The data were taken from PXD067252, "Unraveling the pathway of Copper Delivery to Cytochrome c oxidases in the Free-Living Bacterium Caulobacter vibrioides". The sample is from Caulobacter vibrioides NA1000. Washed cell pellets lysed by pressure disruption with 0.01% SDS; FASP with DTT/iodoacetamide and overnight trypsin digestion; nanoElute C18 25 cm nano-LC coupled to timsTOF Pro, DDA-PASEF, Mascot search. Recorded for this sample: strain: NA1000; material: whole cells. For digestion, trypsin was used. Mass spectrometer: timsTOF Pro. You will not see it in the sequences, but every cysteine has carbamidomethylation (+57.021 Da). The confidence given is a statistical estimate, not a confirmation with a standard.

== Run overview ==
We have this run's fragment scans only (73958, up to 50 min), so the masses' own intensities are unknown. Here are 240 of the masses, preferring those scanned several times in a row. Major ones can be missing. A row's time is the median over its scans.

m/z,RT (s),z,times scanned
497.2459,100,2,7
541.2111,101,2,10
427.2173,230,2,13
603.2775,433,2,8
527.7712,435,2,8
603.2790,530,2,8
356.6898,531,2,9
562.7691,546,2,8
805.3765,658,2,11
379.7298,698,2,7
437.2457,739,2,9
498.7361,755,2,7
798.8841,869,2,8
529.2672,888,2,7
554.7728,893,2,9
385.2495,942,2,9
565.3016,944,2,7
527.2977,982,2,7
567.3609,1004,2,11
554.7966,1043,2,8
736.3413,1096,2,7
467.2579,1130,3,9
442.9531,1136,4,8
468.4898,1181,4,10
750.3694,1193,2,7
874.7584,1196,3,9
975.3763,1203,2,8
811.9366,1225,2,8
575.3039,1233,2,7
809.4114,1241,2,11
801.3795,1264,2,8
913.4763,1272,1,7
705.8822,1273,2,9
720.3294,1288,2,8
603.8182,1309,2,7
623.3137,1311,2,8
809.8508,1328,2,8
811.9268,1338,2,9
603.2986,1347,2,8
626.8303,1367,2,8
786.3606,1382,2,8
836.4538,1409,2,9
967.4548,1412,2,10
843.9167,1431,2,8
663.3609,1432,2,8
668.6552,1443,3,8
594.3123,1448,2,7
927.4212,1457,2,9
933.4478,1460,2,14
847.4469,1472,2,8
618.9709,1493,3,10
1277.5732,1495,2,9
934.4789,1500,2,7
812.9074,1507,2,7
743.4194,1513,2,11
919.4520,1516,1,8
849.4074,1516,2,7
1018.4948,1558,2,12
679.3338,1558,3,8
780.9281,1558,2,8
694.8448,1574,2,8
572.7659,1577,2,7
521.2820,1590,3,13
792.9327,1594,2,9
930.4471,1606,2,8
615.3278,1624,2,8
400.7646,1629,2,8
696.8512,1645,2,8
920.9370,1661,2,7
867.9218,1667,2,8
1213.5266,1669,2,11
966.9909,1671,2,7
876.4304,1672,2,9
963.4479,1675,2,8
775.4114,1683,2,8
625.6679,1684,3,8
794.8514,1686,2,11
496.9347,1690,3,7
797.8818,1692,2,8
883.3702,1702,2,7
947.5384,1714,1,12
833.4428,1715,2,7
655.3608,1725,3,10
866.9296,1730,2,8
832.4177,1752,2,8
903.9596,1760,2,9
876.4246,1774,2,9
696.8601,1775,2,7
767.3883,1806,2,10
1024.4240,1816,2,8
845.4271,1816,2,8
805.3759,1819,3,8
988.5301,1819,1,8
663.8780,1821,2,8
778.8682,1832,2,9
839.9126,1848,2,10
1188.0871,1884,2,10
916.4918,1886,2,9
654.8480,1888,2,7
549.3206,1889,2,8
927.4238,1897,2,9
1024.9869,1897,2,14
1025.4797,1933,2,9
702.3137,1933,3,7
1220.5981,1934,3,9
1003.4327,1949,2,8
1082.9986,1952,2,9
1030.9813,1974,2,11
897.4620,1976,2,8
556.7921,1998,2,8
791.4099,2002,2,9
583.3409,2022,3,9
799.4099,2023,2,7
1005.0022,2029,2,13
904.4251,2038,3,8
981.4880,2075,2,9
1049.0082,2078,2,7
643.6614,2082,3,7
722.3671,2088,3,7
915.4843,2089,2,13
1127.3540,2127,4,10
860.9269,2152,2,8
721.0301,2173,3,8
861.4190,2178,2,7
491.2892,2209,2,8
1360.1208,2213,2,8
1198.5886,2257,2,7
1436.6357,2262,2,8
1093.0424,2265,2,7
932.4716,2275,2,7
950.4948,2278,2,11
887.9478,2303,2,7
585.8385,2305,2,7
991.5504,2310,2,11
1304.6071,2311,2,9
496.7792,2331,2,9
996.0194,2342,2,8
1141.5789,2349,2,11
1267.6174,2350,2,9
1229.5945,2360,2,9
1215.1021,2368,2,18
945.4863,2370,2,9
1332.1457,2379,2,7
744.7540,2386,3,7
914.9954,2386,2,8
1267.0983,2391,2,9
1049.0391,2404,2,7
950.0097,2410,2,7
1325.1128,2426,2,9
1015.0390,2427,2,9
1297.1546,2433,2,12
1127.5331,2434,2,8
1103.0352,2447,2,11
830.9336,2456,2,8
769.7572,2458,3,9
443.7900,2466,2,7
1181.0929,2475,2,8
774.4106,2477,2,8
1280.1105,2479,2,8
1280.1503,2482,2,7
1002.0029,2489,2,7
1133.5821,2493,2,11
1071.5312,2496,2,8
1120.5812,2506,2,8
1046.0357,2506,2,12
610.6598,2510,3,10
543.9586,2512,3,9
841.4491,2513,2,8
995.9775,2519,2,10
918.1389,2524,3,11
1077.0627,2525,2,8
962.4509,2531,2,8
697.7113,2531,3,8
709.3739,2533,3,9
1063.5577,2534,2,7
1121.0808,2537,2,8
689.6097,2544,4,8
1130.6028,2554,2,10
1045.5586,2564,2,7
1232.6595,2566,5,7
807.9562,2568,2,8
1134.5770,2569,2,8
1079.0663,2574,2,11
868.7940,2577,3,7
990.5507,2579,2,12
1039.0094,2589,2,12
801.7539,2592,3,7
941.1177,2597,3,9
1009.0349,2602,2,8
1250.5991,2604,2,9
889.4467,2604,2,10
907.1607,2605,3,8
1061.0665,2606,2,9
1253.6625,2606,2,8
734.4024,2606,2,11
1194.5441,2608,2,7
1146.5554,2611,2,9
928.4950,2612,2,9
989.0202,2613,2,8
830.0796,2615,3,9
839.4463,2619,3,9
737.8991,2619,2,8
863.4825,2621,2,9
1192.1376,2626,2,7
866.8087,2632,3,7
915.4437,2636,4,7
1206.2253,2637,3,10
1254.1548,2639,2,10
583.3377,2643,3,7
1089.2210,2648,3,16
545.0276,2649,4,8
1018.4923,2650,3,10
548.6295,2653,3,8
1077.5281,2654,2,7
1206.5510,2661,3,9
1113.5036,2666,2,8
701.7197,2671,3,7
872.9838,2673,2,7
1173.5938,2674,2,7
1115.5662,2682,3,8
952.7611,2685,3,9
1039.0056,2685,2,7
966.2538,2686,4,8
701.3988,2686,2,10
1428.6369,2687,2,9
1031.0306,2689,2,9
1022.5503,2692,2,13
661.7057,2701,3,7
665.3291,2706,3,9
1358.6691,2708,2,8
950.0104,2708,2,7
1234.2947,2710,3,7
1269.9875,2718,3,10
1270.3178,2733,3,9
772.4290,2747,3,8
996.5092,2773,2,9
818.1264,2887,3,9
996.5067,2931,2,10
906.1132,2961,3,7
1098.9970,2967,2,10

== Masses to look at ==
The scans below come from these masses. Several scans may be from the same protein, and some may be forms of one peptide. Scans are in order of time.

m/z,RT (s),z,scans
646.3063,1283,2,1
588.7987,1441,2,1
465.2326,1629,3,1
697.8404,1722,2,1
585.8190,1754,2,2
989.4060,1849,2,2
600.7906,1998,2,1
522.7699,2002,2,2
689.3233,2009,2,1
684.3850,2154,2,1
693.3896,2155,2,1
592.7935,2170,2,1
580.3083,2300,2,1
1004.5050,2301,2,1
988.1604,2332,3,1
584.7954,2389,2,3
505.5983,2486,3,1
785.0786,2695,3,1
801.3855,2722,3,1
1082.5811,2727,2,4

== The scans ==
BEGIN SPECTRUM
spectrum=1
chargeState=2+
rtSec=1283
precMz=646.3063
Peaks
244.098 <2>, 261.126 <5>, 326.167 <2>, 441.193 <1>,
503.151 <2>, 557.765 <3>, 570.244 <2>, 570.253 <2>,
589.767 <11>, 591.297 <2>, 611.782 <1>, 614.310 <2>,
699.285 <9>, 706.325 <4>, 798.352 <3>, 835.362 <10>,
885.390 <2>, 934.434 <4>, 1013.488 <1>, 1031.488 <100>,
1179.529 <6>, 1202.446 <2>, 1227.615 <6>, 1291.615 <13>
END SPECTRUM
Candidate: IM(+15.99)PVEDEEVSK [firm]
Peak annotations: 261.126 [b2], 557.765 [y10-CH4SO(2+)], 589.767 [y10(2+)], 591.297 [y5], 614.310 [precursor-CH4SO(2+)], 699.285 [int(PVEDEE)], 706.325 [y6], 835.362 [y7], 934.434 [y8], 1031.488 [y9]

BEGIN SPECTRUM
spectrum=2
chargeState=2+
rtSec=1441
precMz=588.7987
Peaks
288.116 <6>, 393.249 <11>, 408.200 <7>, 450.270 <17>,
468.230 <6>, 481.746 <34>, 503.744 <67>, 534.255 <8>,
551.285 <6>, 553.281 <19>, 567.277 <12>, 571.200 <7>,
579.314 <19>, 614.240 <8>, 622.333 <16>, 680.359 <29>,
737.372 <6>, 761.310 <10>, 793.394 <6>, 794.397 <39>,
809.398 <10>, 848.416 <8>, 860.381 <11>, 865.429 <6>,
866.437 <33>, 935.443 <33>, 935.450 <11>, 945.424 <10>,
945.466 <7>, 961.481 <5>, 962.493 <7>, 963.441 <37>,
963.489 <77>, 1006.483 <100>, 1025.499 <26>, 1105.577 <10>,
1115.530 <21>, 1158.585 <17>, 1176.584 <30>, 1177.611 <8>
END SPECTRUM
Candidate: AVAS(-18.01)GETEGFVK [good]
Peak annotations: 288.116 [int(GET)], 393.249 [y3], 450.270 [y4], 468.230 [y9(2+)], 503.744 [y10(2+)], 553.281 [y11(2+)], 579.314 [y5], 680.359 [y6], 809.398 [y7], 848.416 [y8-H2O], 866.437 [y8], 935.450 [y9], 1006.483 [y10], 1176.584 [precursor]

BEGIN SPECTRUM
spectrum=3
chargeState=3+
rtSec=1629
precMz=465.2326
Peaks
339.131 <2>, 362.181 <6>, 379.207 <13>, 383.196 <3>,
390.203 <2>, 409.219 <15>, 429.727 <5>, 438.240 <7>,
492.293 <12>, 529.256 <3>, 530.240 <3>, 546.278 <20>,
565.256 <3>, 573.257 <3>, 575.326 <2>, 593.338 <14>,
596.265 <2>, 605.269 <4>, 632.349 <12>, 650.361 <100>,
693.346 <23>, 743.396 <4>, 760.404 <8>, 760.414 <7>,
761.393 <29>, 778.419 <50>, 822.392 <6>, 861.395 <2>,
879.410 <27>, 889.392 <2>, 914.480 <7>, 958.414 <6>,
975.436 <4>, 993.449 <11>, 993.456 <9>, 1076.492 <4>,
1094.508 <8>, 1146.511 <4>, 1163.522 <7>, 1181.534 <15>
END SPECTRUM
Candidate: VLSTNGEFHSFR [firm]
Peak annotations: 409.219 [y3], 529.256 [y4-NH3], 546.278 [y4], 693.346 [y5], 822.392 [y6], 861.395 [y7-H2O], 879.410 [y7], 975.436 [y8-H2O], 993.456 [y8], 1076.492 [y9-H2O], 1094.508 [y9], 1163.522 [y10-H2O], 1181.534 [y10]

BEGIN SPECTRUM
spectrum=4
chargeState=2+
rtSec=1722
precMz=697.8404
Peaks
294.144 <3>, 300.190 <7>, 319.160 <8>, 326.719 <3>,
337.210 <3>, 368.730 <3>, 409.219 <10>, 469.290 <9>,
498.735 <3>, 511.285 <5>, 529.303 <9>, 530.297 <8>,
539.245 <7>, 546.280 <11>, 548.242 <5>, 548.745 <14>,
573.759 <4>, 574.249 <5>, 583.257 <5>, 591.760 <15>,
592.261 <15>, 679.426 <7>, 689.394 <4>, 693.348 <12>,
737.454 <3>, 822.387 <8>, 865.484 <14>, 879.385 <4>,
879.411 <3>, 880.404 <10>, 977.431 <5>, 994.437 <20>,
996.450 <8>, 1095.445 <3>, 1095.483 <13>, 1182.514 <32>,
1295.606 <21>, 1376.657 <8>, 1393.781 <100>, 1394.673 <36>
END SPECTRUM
Compared with scan 3, this peptide measures about 0.99 Da heavier. Shared peaks include scan 3's y3, y4, y5, y6 and y7. Shifted by that mass: that scan's y8 to 994.437, y9 to 1095.483, y10 to 1182.514.
Candidate: VLSTN(+0.98)GEFHSFR [good]
Peak annotations: 300.190 [b3], 409.219 [y3], 539.245 [y9-H2O(2+)], 546.280 [y4], 548.242 [y9(2+)], 583.257 [y10-NH3(2+)], 591.760 [y10(2+)], 592.261 [y10(2+) 13C], 693.348 [y5], 822.387 [y6], 879.411 [y7], 994.437 [y8], 1095.483 [y9], 1182.514 [y10], 1295.606 [y11], 1394.673 [precursor]

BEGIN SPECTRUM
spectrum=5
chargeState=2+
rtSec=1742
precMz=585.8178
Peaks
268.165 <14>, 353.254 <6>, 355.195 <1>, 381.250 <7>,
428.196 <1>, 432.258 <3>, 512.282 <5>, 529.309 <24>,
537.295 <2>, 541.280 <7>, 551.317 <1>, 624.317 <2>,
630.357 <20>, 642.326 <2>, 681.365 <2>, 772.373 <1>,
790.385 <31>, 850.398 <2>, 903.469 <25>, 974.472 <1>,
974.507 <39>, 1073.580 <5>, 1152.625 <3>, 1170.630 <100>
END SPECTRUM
Candidate: unknown

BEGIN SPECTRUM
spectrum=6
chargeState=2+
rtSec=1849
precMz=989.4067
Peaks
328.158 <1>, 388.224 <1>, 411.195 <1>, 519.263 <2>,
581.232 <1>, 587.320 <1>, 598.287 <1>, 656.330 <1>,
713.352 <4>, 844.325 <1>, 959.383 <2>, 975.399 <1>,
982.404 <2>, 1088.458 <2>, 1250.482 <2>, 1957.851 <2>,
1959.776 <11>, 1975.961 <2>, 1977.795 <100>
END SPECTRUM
Candidate: GGVNTWDCDEMGHMNVR [good]
Peak annotations: 328.158 [b4], 388.224 [y3], 411.195 [b5-H2O], 519.263 [y4], 656.330 [y5], 713.352 [y6], 1088.458 [y9], 1977.795 [precursor]

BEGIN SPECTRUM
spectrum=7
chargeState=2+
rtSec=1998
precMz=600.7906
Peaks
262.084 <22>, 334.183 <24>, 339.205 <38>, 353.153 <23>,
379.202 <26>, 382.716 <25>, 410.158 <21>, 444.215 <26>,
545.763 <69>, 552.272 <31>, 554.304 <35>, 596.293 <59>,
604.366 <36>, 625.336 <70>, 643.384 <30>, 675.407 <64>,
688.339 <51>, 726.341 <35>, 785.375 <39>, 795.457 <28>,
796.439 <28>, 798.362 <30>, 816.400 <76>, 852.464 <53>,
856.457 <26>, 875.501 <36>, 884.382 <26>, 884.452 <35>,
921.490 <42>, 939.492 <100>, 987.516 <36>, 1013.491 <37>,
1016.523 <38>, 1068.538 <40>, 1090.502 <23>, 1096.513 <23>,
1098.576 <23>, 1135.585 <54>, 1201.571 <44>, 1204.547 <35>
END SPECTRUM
Candidate: NM(+15.99)SGGIAFLM(+15.99)K [firm]
Peak annotations: 262.084 [b2], 554.304 [y4], 625.336 [y5], 795.457 [y7], 852.464 [y8], 875.501 [y9-CH4SO], 921.490 [y9-H2O], 939.492 [y9], 1068.538 [y10-H2O]
Likely co-fragmented peptide: VEDREVGVEIATGVTVK (3+), giving 604.366 [y6], 675.407 [y7], 785.375 [b7], 884.452 [b8], 1013.491 [b9]

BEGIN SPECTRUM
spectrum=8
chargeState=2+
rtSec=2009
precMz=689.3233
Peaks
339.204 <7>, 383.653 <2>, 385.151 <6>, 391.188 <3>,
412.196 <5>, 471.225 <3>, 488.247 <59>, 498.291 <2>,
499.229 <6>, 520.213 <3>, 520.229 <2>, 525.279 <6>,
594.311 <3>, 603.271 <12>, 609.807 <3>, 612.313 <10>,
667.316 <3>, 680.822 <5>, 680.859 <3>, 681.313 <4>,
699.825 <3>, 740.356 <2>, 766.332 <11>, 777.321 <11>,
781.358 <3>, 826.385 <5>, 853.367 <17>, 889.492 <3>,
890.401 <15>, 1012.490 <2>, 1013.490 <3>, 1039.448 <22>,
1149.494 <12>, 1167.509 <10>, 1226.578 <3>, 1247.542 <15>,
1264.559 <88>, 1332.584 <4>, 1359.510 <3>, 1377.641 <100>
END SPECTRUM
Candidate: LPQWSYDPSER [firm]
Peak annotations: 339.204 [b3], 391.188 [y3], 412.196 [int(PQW)], 471.225 [y4-NH3], 488.247 [y4], 499.229 [int(PQWS)], 520.229 [y8(2+)], 525.279 [b4], 594.311 [b5-H2O], 603.271 [y5], 612.313 [b5], 680.822 [precursor-NH3(2+)], 766.332 [y6], 777.321 [int(PQWSYD)], 853.367 [y7], 890.401 [b7], 1039.448 [y8], 1149.494 [y9-H2O], 1167.509 [y9], 1247.542 [y10-NH3], 1264.559 [y10], 1377.641 [precursor]

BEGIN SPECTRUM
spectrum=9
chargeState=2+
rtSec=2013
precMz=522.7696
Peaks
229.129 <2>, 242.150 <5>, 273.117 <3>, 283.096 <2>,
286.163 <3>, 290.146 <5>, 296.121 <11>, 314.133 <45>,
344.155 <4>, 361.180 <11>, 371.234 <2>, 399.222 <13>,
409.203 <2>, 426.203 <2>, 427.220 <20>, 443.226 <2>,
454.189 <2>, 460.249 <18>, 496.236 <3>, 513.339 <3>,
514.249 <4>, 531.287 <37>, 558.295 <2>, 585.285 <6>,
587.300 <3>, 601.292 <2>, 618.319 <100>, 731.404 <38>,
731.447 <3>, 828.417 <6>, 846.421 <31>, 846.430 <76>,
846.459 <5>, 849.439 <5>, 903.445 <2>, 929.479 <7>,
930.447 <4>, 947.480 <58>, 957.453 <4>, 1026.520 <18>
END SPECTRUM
Candidate: PTDLSAVADR [firm]
Peak annotations: 242.150 [int(AVA)], 273.117 [y2-NH3], 290.146 [y2], 296.121 [b3-H2O], 314.133 [b3], 344.155 [y3-NH3], 361.180 [y3], 399.222 [a4], 409.203 [b4-H2O], 427.220 [b4], 443.226 [y4-NH3], 460.249 [y4], 496.236 [b5-H2O], 514.249 [b5], 531.287 [y5], 585.285 [b6], 601.292 [y6-NH3], 618.319 [y6], 731.404 [y7], 828.417 [y8-H2O], 846.430 [y8], 930.447 [y9-NH3], 947.480 [y9]

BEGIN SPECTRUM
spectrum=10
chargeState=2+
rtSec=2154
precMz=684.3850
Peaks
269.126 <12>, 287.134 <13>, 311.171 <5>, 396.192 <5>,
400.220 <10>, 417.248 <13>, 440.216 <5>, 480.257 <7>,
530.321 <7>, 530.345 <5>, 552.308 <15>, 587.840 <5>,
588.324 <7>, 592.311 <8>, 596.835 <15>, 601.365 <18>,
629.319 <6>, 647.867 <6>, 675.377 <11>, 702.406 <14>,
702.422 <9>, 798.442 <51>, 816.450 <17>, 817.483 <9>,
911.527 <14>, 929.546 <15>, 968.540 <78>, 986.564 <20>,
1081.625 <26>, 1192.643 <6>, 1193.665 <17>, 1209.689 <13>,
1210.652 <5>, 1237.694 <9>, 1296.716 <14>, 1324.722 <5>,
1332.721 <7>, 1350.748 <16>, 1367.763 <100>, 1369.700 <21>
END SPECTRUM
Candidate: none found

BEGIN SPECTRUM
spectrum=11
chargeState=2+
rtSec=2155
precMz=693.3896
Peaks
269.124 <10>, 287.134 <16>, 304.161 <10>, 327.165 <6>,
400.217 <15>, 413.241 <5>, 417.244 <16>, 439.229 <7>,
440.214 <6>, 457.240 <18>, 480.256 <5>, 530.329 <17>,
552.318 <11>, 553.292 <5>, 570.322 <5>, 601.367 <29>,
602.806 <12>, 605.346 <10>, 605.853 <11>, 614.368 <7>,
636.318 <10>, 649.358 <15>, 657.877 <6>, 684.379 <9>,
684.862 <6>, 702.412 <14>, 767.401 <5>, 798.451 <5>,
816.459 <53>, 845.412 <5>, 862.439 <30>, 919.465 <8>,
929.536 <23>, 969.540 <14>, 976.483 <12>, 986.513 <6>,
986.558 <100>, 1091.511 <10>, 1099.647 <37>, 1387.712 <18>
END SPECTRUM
Candidate: ASQLGLNTAIIER [firm]
Peak annotations: 269.124 [b3-H2O], 287.134 [b3], 304.161 [y2], 400.217 [b4], 417.244 [y3], 439.229 [b5-H2O], 440.214 [b5-NH3], 457.240 [b5], 530.329 [y4], 552.318 [b6-H2O], 553.292 [b6-NH3], 570.322 [b6], 601.367 [y5], 605.346 [y11-H2O(2+)], 605.853 [y11-H2O(2+) 13C], 649.358 [y12-NH3(2+)], 657.877 [y12(2+)], 702.412 [y6], 767.401 [b8-H2O], 798.451 [y7-H2O], 816.459 [y7], 929.536 [y8], 969.540 [b10], 986.558 [y9], 1099.647 [y10]

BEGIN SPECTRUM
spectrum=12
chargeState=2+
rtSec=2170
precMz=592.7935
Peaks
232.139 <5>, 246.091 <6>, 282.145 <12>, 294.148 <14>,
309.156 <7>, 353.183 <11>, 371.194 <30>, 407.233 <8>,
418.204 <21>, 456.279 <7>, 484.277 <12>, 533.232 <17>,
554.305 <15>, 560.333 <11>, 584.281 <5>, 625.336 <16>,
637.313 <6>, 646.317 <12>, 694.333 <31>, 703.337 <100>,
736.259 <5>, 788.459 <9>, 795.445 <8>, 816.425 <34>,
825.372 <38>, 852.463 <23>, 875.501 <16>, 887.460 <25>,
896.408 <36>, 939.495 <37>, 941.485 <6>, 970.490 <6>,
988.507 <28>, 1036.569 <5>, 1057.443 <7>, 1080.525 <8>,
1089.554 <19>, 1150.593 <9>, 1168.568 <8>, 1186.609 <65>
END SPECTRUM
Against scan 7, this peptide measures about 15.99 Da lighter. The peaks in common include that scan's y4, y5, y7, y8 and y9. Moved by the same mass: that scan's b2 to 246.091.
Candidate: NMSGGIAFLM(+15.99)K [firm]
Peak annotations: 246.091 [b2], 294.148 [y2], 407.233 [y3], 554.305 [y4], 584.281 [precursor-NH3(2+)], 625.336 [y5], 795.445 [y7], 852.463 [y8], 875.501 [y9-CH4SO], 939.495 [y9]

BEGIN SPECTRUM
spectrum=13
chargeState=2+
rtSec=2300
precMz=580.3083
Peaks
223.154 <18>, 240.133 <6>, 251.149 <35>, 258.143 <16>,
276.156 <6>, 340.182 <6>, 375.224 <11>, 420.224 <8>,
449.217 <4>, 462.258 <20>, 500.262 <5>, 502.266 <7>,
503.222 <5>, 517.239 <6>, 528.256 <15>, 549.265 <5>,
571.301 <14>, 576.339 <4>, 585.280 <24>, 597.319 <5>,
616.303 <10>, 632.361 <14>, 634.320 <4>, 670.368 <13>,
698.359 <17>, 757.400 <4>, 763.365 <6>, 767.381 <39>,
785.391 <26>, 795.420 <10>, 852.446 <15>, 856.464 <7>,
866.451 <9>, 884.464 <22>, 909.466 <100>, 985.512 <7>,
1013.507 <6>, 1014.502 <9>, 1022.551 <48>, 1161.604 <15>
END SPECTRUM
Candidate: HLGGYGLSVEK [firm]
Peak annotations: 223.154 [a2], 251.149 [b2], 258.143 [y2-H2O], 276.156 [y2], 375.224 [y3], 462.258 [y4], 500.262 [a5], 528.256 [b5], 571.301 [precursor-H2O(2+)], 585.280 [b6], 632.361 [y6], 670.368 [a7], 698.359 [b7], 757.400 [a8], 767.381 [b8-H2O], 785.391 [b8], 795.420 [y7], 852.446 [y8], 856.464 [a9], 866.451 [b9-H2O], 884.464 [b9], 909.466 [y9], 985.512 [a10], 1013.507 [b10], 1022.551 [y10]

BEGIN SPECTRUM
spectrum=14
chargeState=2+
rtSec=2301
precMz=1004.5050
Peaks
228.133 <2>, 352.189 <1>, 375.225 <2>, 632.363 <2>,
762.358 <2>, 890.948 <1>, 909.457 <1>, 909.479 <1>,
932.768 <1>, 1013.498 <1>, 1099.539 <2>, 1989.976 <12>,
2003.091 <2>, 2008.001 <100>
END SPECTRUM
Against scan 13, this peptide measures about 848.39 Da heavier. The peaks in common include scan 13's y3, y6 and y9. Shifted by that mass: scan 13's b2 to 1099.539 (b9 here).
Candidate: EVYEQLSHLGGYGLSVEK [tentative]
Peak annotations: 375.225 [y3], 632.363 [y6], 762.358 [b6], 909.457 [y9], 1099.539 [b9], 2008.001 [precursor]

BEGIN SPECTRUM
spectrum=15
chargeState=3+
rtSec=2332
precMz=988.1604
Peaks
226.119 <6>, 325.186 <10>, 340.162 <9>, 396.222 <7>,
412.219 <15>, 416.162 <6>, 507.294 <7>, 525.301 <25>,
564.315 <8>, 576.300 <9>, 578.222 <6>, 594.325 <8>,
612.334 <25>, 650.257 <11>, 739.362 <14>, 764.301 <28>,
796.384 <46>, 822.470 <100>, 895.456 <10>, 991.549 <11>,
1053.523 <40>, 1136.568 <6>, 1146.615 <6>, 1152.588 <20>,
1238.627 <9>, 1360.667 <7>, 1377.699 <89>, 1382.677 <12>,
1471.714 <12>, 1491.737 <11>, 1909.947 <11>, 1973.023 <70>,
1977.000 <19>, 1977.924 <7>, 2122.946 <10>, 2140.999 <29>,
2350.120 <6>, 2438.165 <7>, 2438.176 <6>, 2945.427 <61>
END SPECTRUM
Candidate: TPNVLSPIPGCTYANPQVASVGYTEAGAK [firm]
Peak annotations: 226.119 [int(PQ)], 325.186 [int(PQV)], 340.162 [int(NPQ)], 396.222 [int(PQVA)], 412.219 [b4], 416.162 [int(PGCT)], 507.294 [b5-H2O], 525.301 [b5], 576.300 [y6], 594.325 [b6-H2O], 612.334 [b6], 650.257 [int(PGCTYA)], 739.362 [y7], 796.384 [y8], 822.470 [b8], 895.456 [y9], 1053.523 [y11], 1136.568 [b11], 1152.588 [y12], 1360.667 [y14-NH3], 1377.699 [y14], 1382.677 [y27(2+)], 1471.714 [b14], 1491.737 [y15], 1909.947 [b18], 2140.999 [y21], 2438.165 [y24]

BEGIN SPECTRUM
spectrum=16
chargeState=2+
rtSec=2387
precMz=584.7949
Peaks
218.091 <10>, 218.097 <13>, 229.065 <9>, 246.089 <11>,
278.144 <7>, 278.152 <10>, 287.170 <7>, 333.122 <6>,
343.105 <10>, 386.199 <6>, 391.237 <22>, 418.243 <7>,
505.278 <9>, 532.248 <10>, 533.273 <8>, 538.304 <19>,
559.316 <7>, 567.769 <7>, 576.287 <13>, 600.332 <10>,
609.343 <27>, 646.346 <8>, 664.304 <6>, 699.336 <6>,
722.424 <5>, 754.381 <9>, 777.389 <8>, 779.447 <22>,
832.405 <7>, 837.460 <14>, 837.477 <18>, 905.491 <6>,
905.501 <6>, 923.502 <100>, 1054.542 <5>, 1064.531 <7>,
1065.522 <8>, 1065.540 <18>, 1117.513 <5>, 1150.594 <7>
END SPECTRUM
Against scan 12, the neutral mass is about 16.00 Da lighter. The peaks in common include scan 12's b2. Shifted by that mass: that scan's y2 to 278.152, y3 to 391.237, y4 to 538.304, y5 to 609.343, y7 to 779.447.
Candidate: NMSGGIAFLMK [firm]
Peak annotations: 218.097 [a2], 229.065 [b2-NH3], 246.089 [b2], 278.152 [y2], 333.122 [b3], 391.237 [y3], 538.304 [y4], 576.287 [precursor-NH3(2+)], 609.343 [y5], 722.424 [y6], 779.447 [y7], 905.491 [y9-H2O], 923.502 [y9], 1054.542 [y10]

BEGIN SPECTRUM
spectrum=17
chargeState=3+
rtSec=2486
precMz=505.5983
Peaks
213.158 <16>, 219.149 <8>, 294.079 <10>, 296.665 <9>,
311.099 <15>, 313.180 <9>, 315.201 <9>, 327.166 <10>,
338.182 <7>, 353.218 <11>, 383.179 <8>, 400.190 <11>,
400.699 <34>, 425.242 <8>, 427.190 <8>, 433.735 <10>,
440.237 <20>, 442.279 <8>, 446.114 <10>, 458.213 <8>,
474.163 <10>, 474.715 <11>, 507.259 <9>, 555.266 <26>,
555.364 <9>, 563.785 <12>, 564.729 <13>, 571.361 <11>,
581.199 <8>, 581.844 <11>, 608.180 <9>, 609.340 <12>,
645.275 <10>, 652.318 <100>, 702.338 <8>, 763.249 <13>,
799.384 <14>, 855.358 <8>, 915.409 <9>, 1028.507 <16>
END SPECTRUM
Candidate: AGLFVLDFPDGHAR [good]
Peak annotations: 440.237 [y4], 555.266 [y5], 563.785 [y10(2+)], 652.318 [y6], 799.384 [y7]

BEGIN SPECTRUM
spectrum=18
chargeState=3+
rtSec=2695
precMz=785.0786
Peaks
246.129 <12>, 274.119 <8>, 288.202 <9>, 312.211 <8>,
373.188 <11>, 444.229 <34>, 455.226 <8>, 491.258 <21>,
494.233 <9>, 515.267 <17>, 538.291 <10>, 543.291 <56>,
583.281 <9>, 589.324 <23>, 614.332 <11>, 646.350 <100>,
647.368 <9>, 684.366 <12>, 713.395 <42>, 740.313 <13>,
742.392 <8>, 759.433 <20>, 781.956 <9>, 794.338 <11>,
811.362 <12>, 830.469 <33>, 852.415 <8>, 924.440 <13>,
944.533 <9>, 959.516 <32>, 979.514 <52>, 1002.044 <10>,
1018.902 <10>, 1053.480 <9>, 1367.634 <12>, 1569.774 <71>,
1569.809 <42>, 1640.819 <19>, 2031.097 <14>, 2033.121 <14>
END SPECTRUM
Candidate: CIVAVGIAPNNDGLEALGVSLDR [firm]
Peak annotations: 246.129 [a2], 274.119 [b2], 373.188 [b3], 444.229 [b4], 543.291 [b5], 589.324 [y5], 646.350 [y6], 713.395 [b7], 742.392 [y7-NH3], 759.433 [y7], 830.469 [y8], 959.516 [y9], 1569.774 [y15], 1640.819 [y16]

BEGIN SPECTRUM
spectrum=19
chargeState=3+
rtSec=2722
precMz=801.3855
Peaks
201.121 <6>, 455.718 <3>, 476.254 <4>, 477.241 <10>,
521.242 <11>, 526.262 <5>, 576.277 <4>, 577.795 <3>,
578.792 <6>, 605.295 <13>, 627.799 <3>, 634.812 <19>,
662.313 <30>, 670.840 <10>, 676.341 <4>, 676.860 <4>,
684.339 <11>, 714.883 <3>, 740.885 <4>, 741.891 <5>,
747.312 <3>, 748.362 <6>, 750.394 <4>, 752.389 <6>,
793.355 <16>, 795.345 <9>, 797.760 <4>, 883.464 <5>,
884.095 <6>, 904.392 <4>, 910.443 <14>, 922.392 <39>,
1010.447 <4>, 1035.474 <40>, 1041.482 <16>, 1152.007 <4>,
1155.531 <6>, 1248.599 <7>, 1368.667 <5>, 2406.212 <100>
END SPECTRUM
Candidate: EAHAGAPLYMLGGVIEMGETEAR [good]
Peak annotations: 455.718 [b9(2+)], 476.254 [y4], 521.242 [b10(2+)], 577.795 [b11(2+)], 605.295 [y5], 634.812 [b13(2+)], 662.313 [y6], 684.339 [b14(2+)], 740.885 [b15(2+)], 793.355 [y7], 904.392 [y8-H2O], 910.443 [b9], 922.392 [y8], 1035.474 [y9], 1041.482 [b10], 1248.599 [y12]

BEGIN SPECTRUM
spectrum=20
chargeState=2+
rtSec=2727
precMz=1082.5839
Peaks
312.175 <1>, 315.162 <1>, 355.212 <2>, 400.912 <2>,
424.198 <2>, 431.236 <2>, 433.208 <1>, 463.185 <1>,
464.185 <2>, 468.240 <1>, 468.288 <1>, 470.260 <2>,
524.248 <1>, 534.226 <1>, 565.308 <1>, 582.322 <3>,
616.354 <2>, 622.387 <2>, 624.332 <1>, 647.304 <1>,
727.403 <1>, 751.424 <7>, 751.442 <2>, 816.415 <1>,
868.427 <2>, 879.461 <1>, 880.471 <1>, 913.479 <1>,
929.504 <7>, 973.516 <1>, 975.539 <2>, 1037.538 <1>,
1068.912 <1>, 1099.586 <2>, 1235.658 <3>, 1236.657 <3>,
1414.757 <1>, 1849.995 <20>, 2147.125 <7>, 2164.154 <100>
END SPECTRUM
Candidate: TNVPGLYAIGDIAGAPWLAHK [good]
Peak annotations: 315.162 [b3], 355.212 [y3], 468.288 [y4], 565.308 [b6-NH3], 582.322 [b6], 751.424 [y6], 816.415 [b8], 929.504 [b9], 1235.658 [y12], 1236.657 [y12 13C], 1849.995 [y18], 2164.154 [precursor]

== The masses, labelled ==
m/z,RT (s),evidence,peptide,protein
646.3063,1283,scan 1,IM(+15.99)PVEDEEVSK,Dihydrolipoyl dehydrogenase (A0A0H3C955)
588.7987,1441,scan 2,AVAS(-18.01)GETEGFVK,Dihydrolipoyl dehydrogenase (A0A0H3C955)
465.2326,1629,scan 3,VLSTNGEFHSFR,Cysteine desulfhydrase/selenocysteine lyase (A0A0H3CDL2)
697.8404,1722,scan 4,VLSTN(+0.98)GEFHSFR,Cysteine desulfhydrase/selenocysteine lyase (A0A0H3CDL2)
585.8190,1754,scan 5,unknown,-
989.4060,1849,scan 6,GGVNTWDCDEMGHMNVR,Hot dog superfamily thioesterase (A0A0H3C3E4)
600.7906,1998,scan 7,NM(+15.99)SGGIAFLM(+15.99)K,Dihydrolipoyl dehydrogenase (A0A0H3C955)
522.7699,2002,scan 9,PTDLSAVADR,Cysteine desulfhydrase/selenocysteine lyase (A0A0H3CDL2)
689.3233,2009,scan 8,LPQWSYDPSER,Uncharacterized protein (A0A0H3C4Y4)
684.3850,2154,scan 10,unknown,-
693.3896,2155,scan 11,ASQLGLNTAIIER,Dihydrolipoyl dehydrogenase (A0A0H3C955)
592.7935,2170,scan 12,NMSGGIAFLM(+15.99)K,Dihydrolipoyl dehydrogenase (A0A0H3C955)
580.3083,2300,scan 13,HLGGYGLSVEK,Dihydrolipoyl dehydrogenase (A0A0H3C955)
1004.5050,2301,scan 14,EVYEQLSHLGGYGLSVEK (uncertain),"Dihydrolipoyl dehydrogenase (A0A0H3C955), if the peptide is right"
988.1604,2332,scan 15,TPNVLSPIPGCTYANPQVASVGYTEAGAK,Dihydrolipoyl dehydrogenase (A0A0H3C955)
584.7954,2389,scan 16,NMSGGIAFLMK,Dihydrolipoyl dehydrogenase (A0A0H3C955)
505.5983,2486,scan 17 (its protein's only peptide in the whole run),AGLFVLDFPDGHAR,Trypsin-like peptidase domain family protein (A0A0H3IFL3) (rests on one peptide)
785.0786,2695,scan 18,CIVAVGIAPNNDGLEALGVSLDR,Dihydrolipoyl dehydrogenase (A0A0H3C955)
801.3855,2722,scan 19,EAHAGAPLYMLGGVIEMGETEAR,Hot dog superfamily thioesterase (A0A0H3C3E4)
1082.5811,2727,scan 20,TNVPGLYAIGDIAGAPWLAHK,Dihydrolipoyl dehydrogenase (A0A0H3C955)

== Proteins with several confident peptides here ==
- Scans 1, 2, 7, 11, 12, 13, 15, 16, 18 and 20: 8 peptides of Dihydrolipoyl dehydrogenase (CCNA_01805, A0A0H3C955). These scans cover residues 23-35, 65-75, 93-103, 213-223, 270-292, 303-323, 340-368 and 387-398 of its 466 residues. Scan 14 may belong here too.
- Scans 3, 4 and 9: 2 peptides of Cysteine desulfhydrase/selenocysteine lyase (CCNA_02979, A0A0H3CDL2). These scans cover residues 112-123 and 205-214 of its 394 residues.
- Scans 6 and 19: 2 peptides of Hot dog superfamily thioesterase (CCNA_00361, A0A0H3C3E4). These scans cover residues 15-31 and 74-96 of its 315 residues.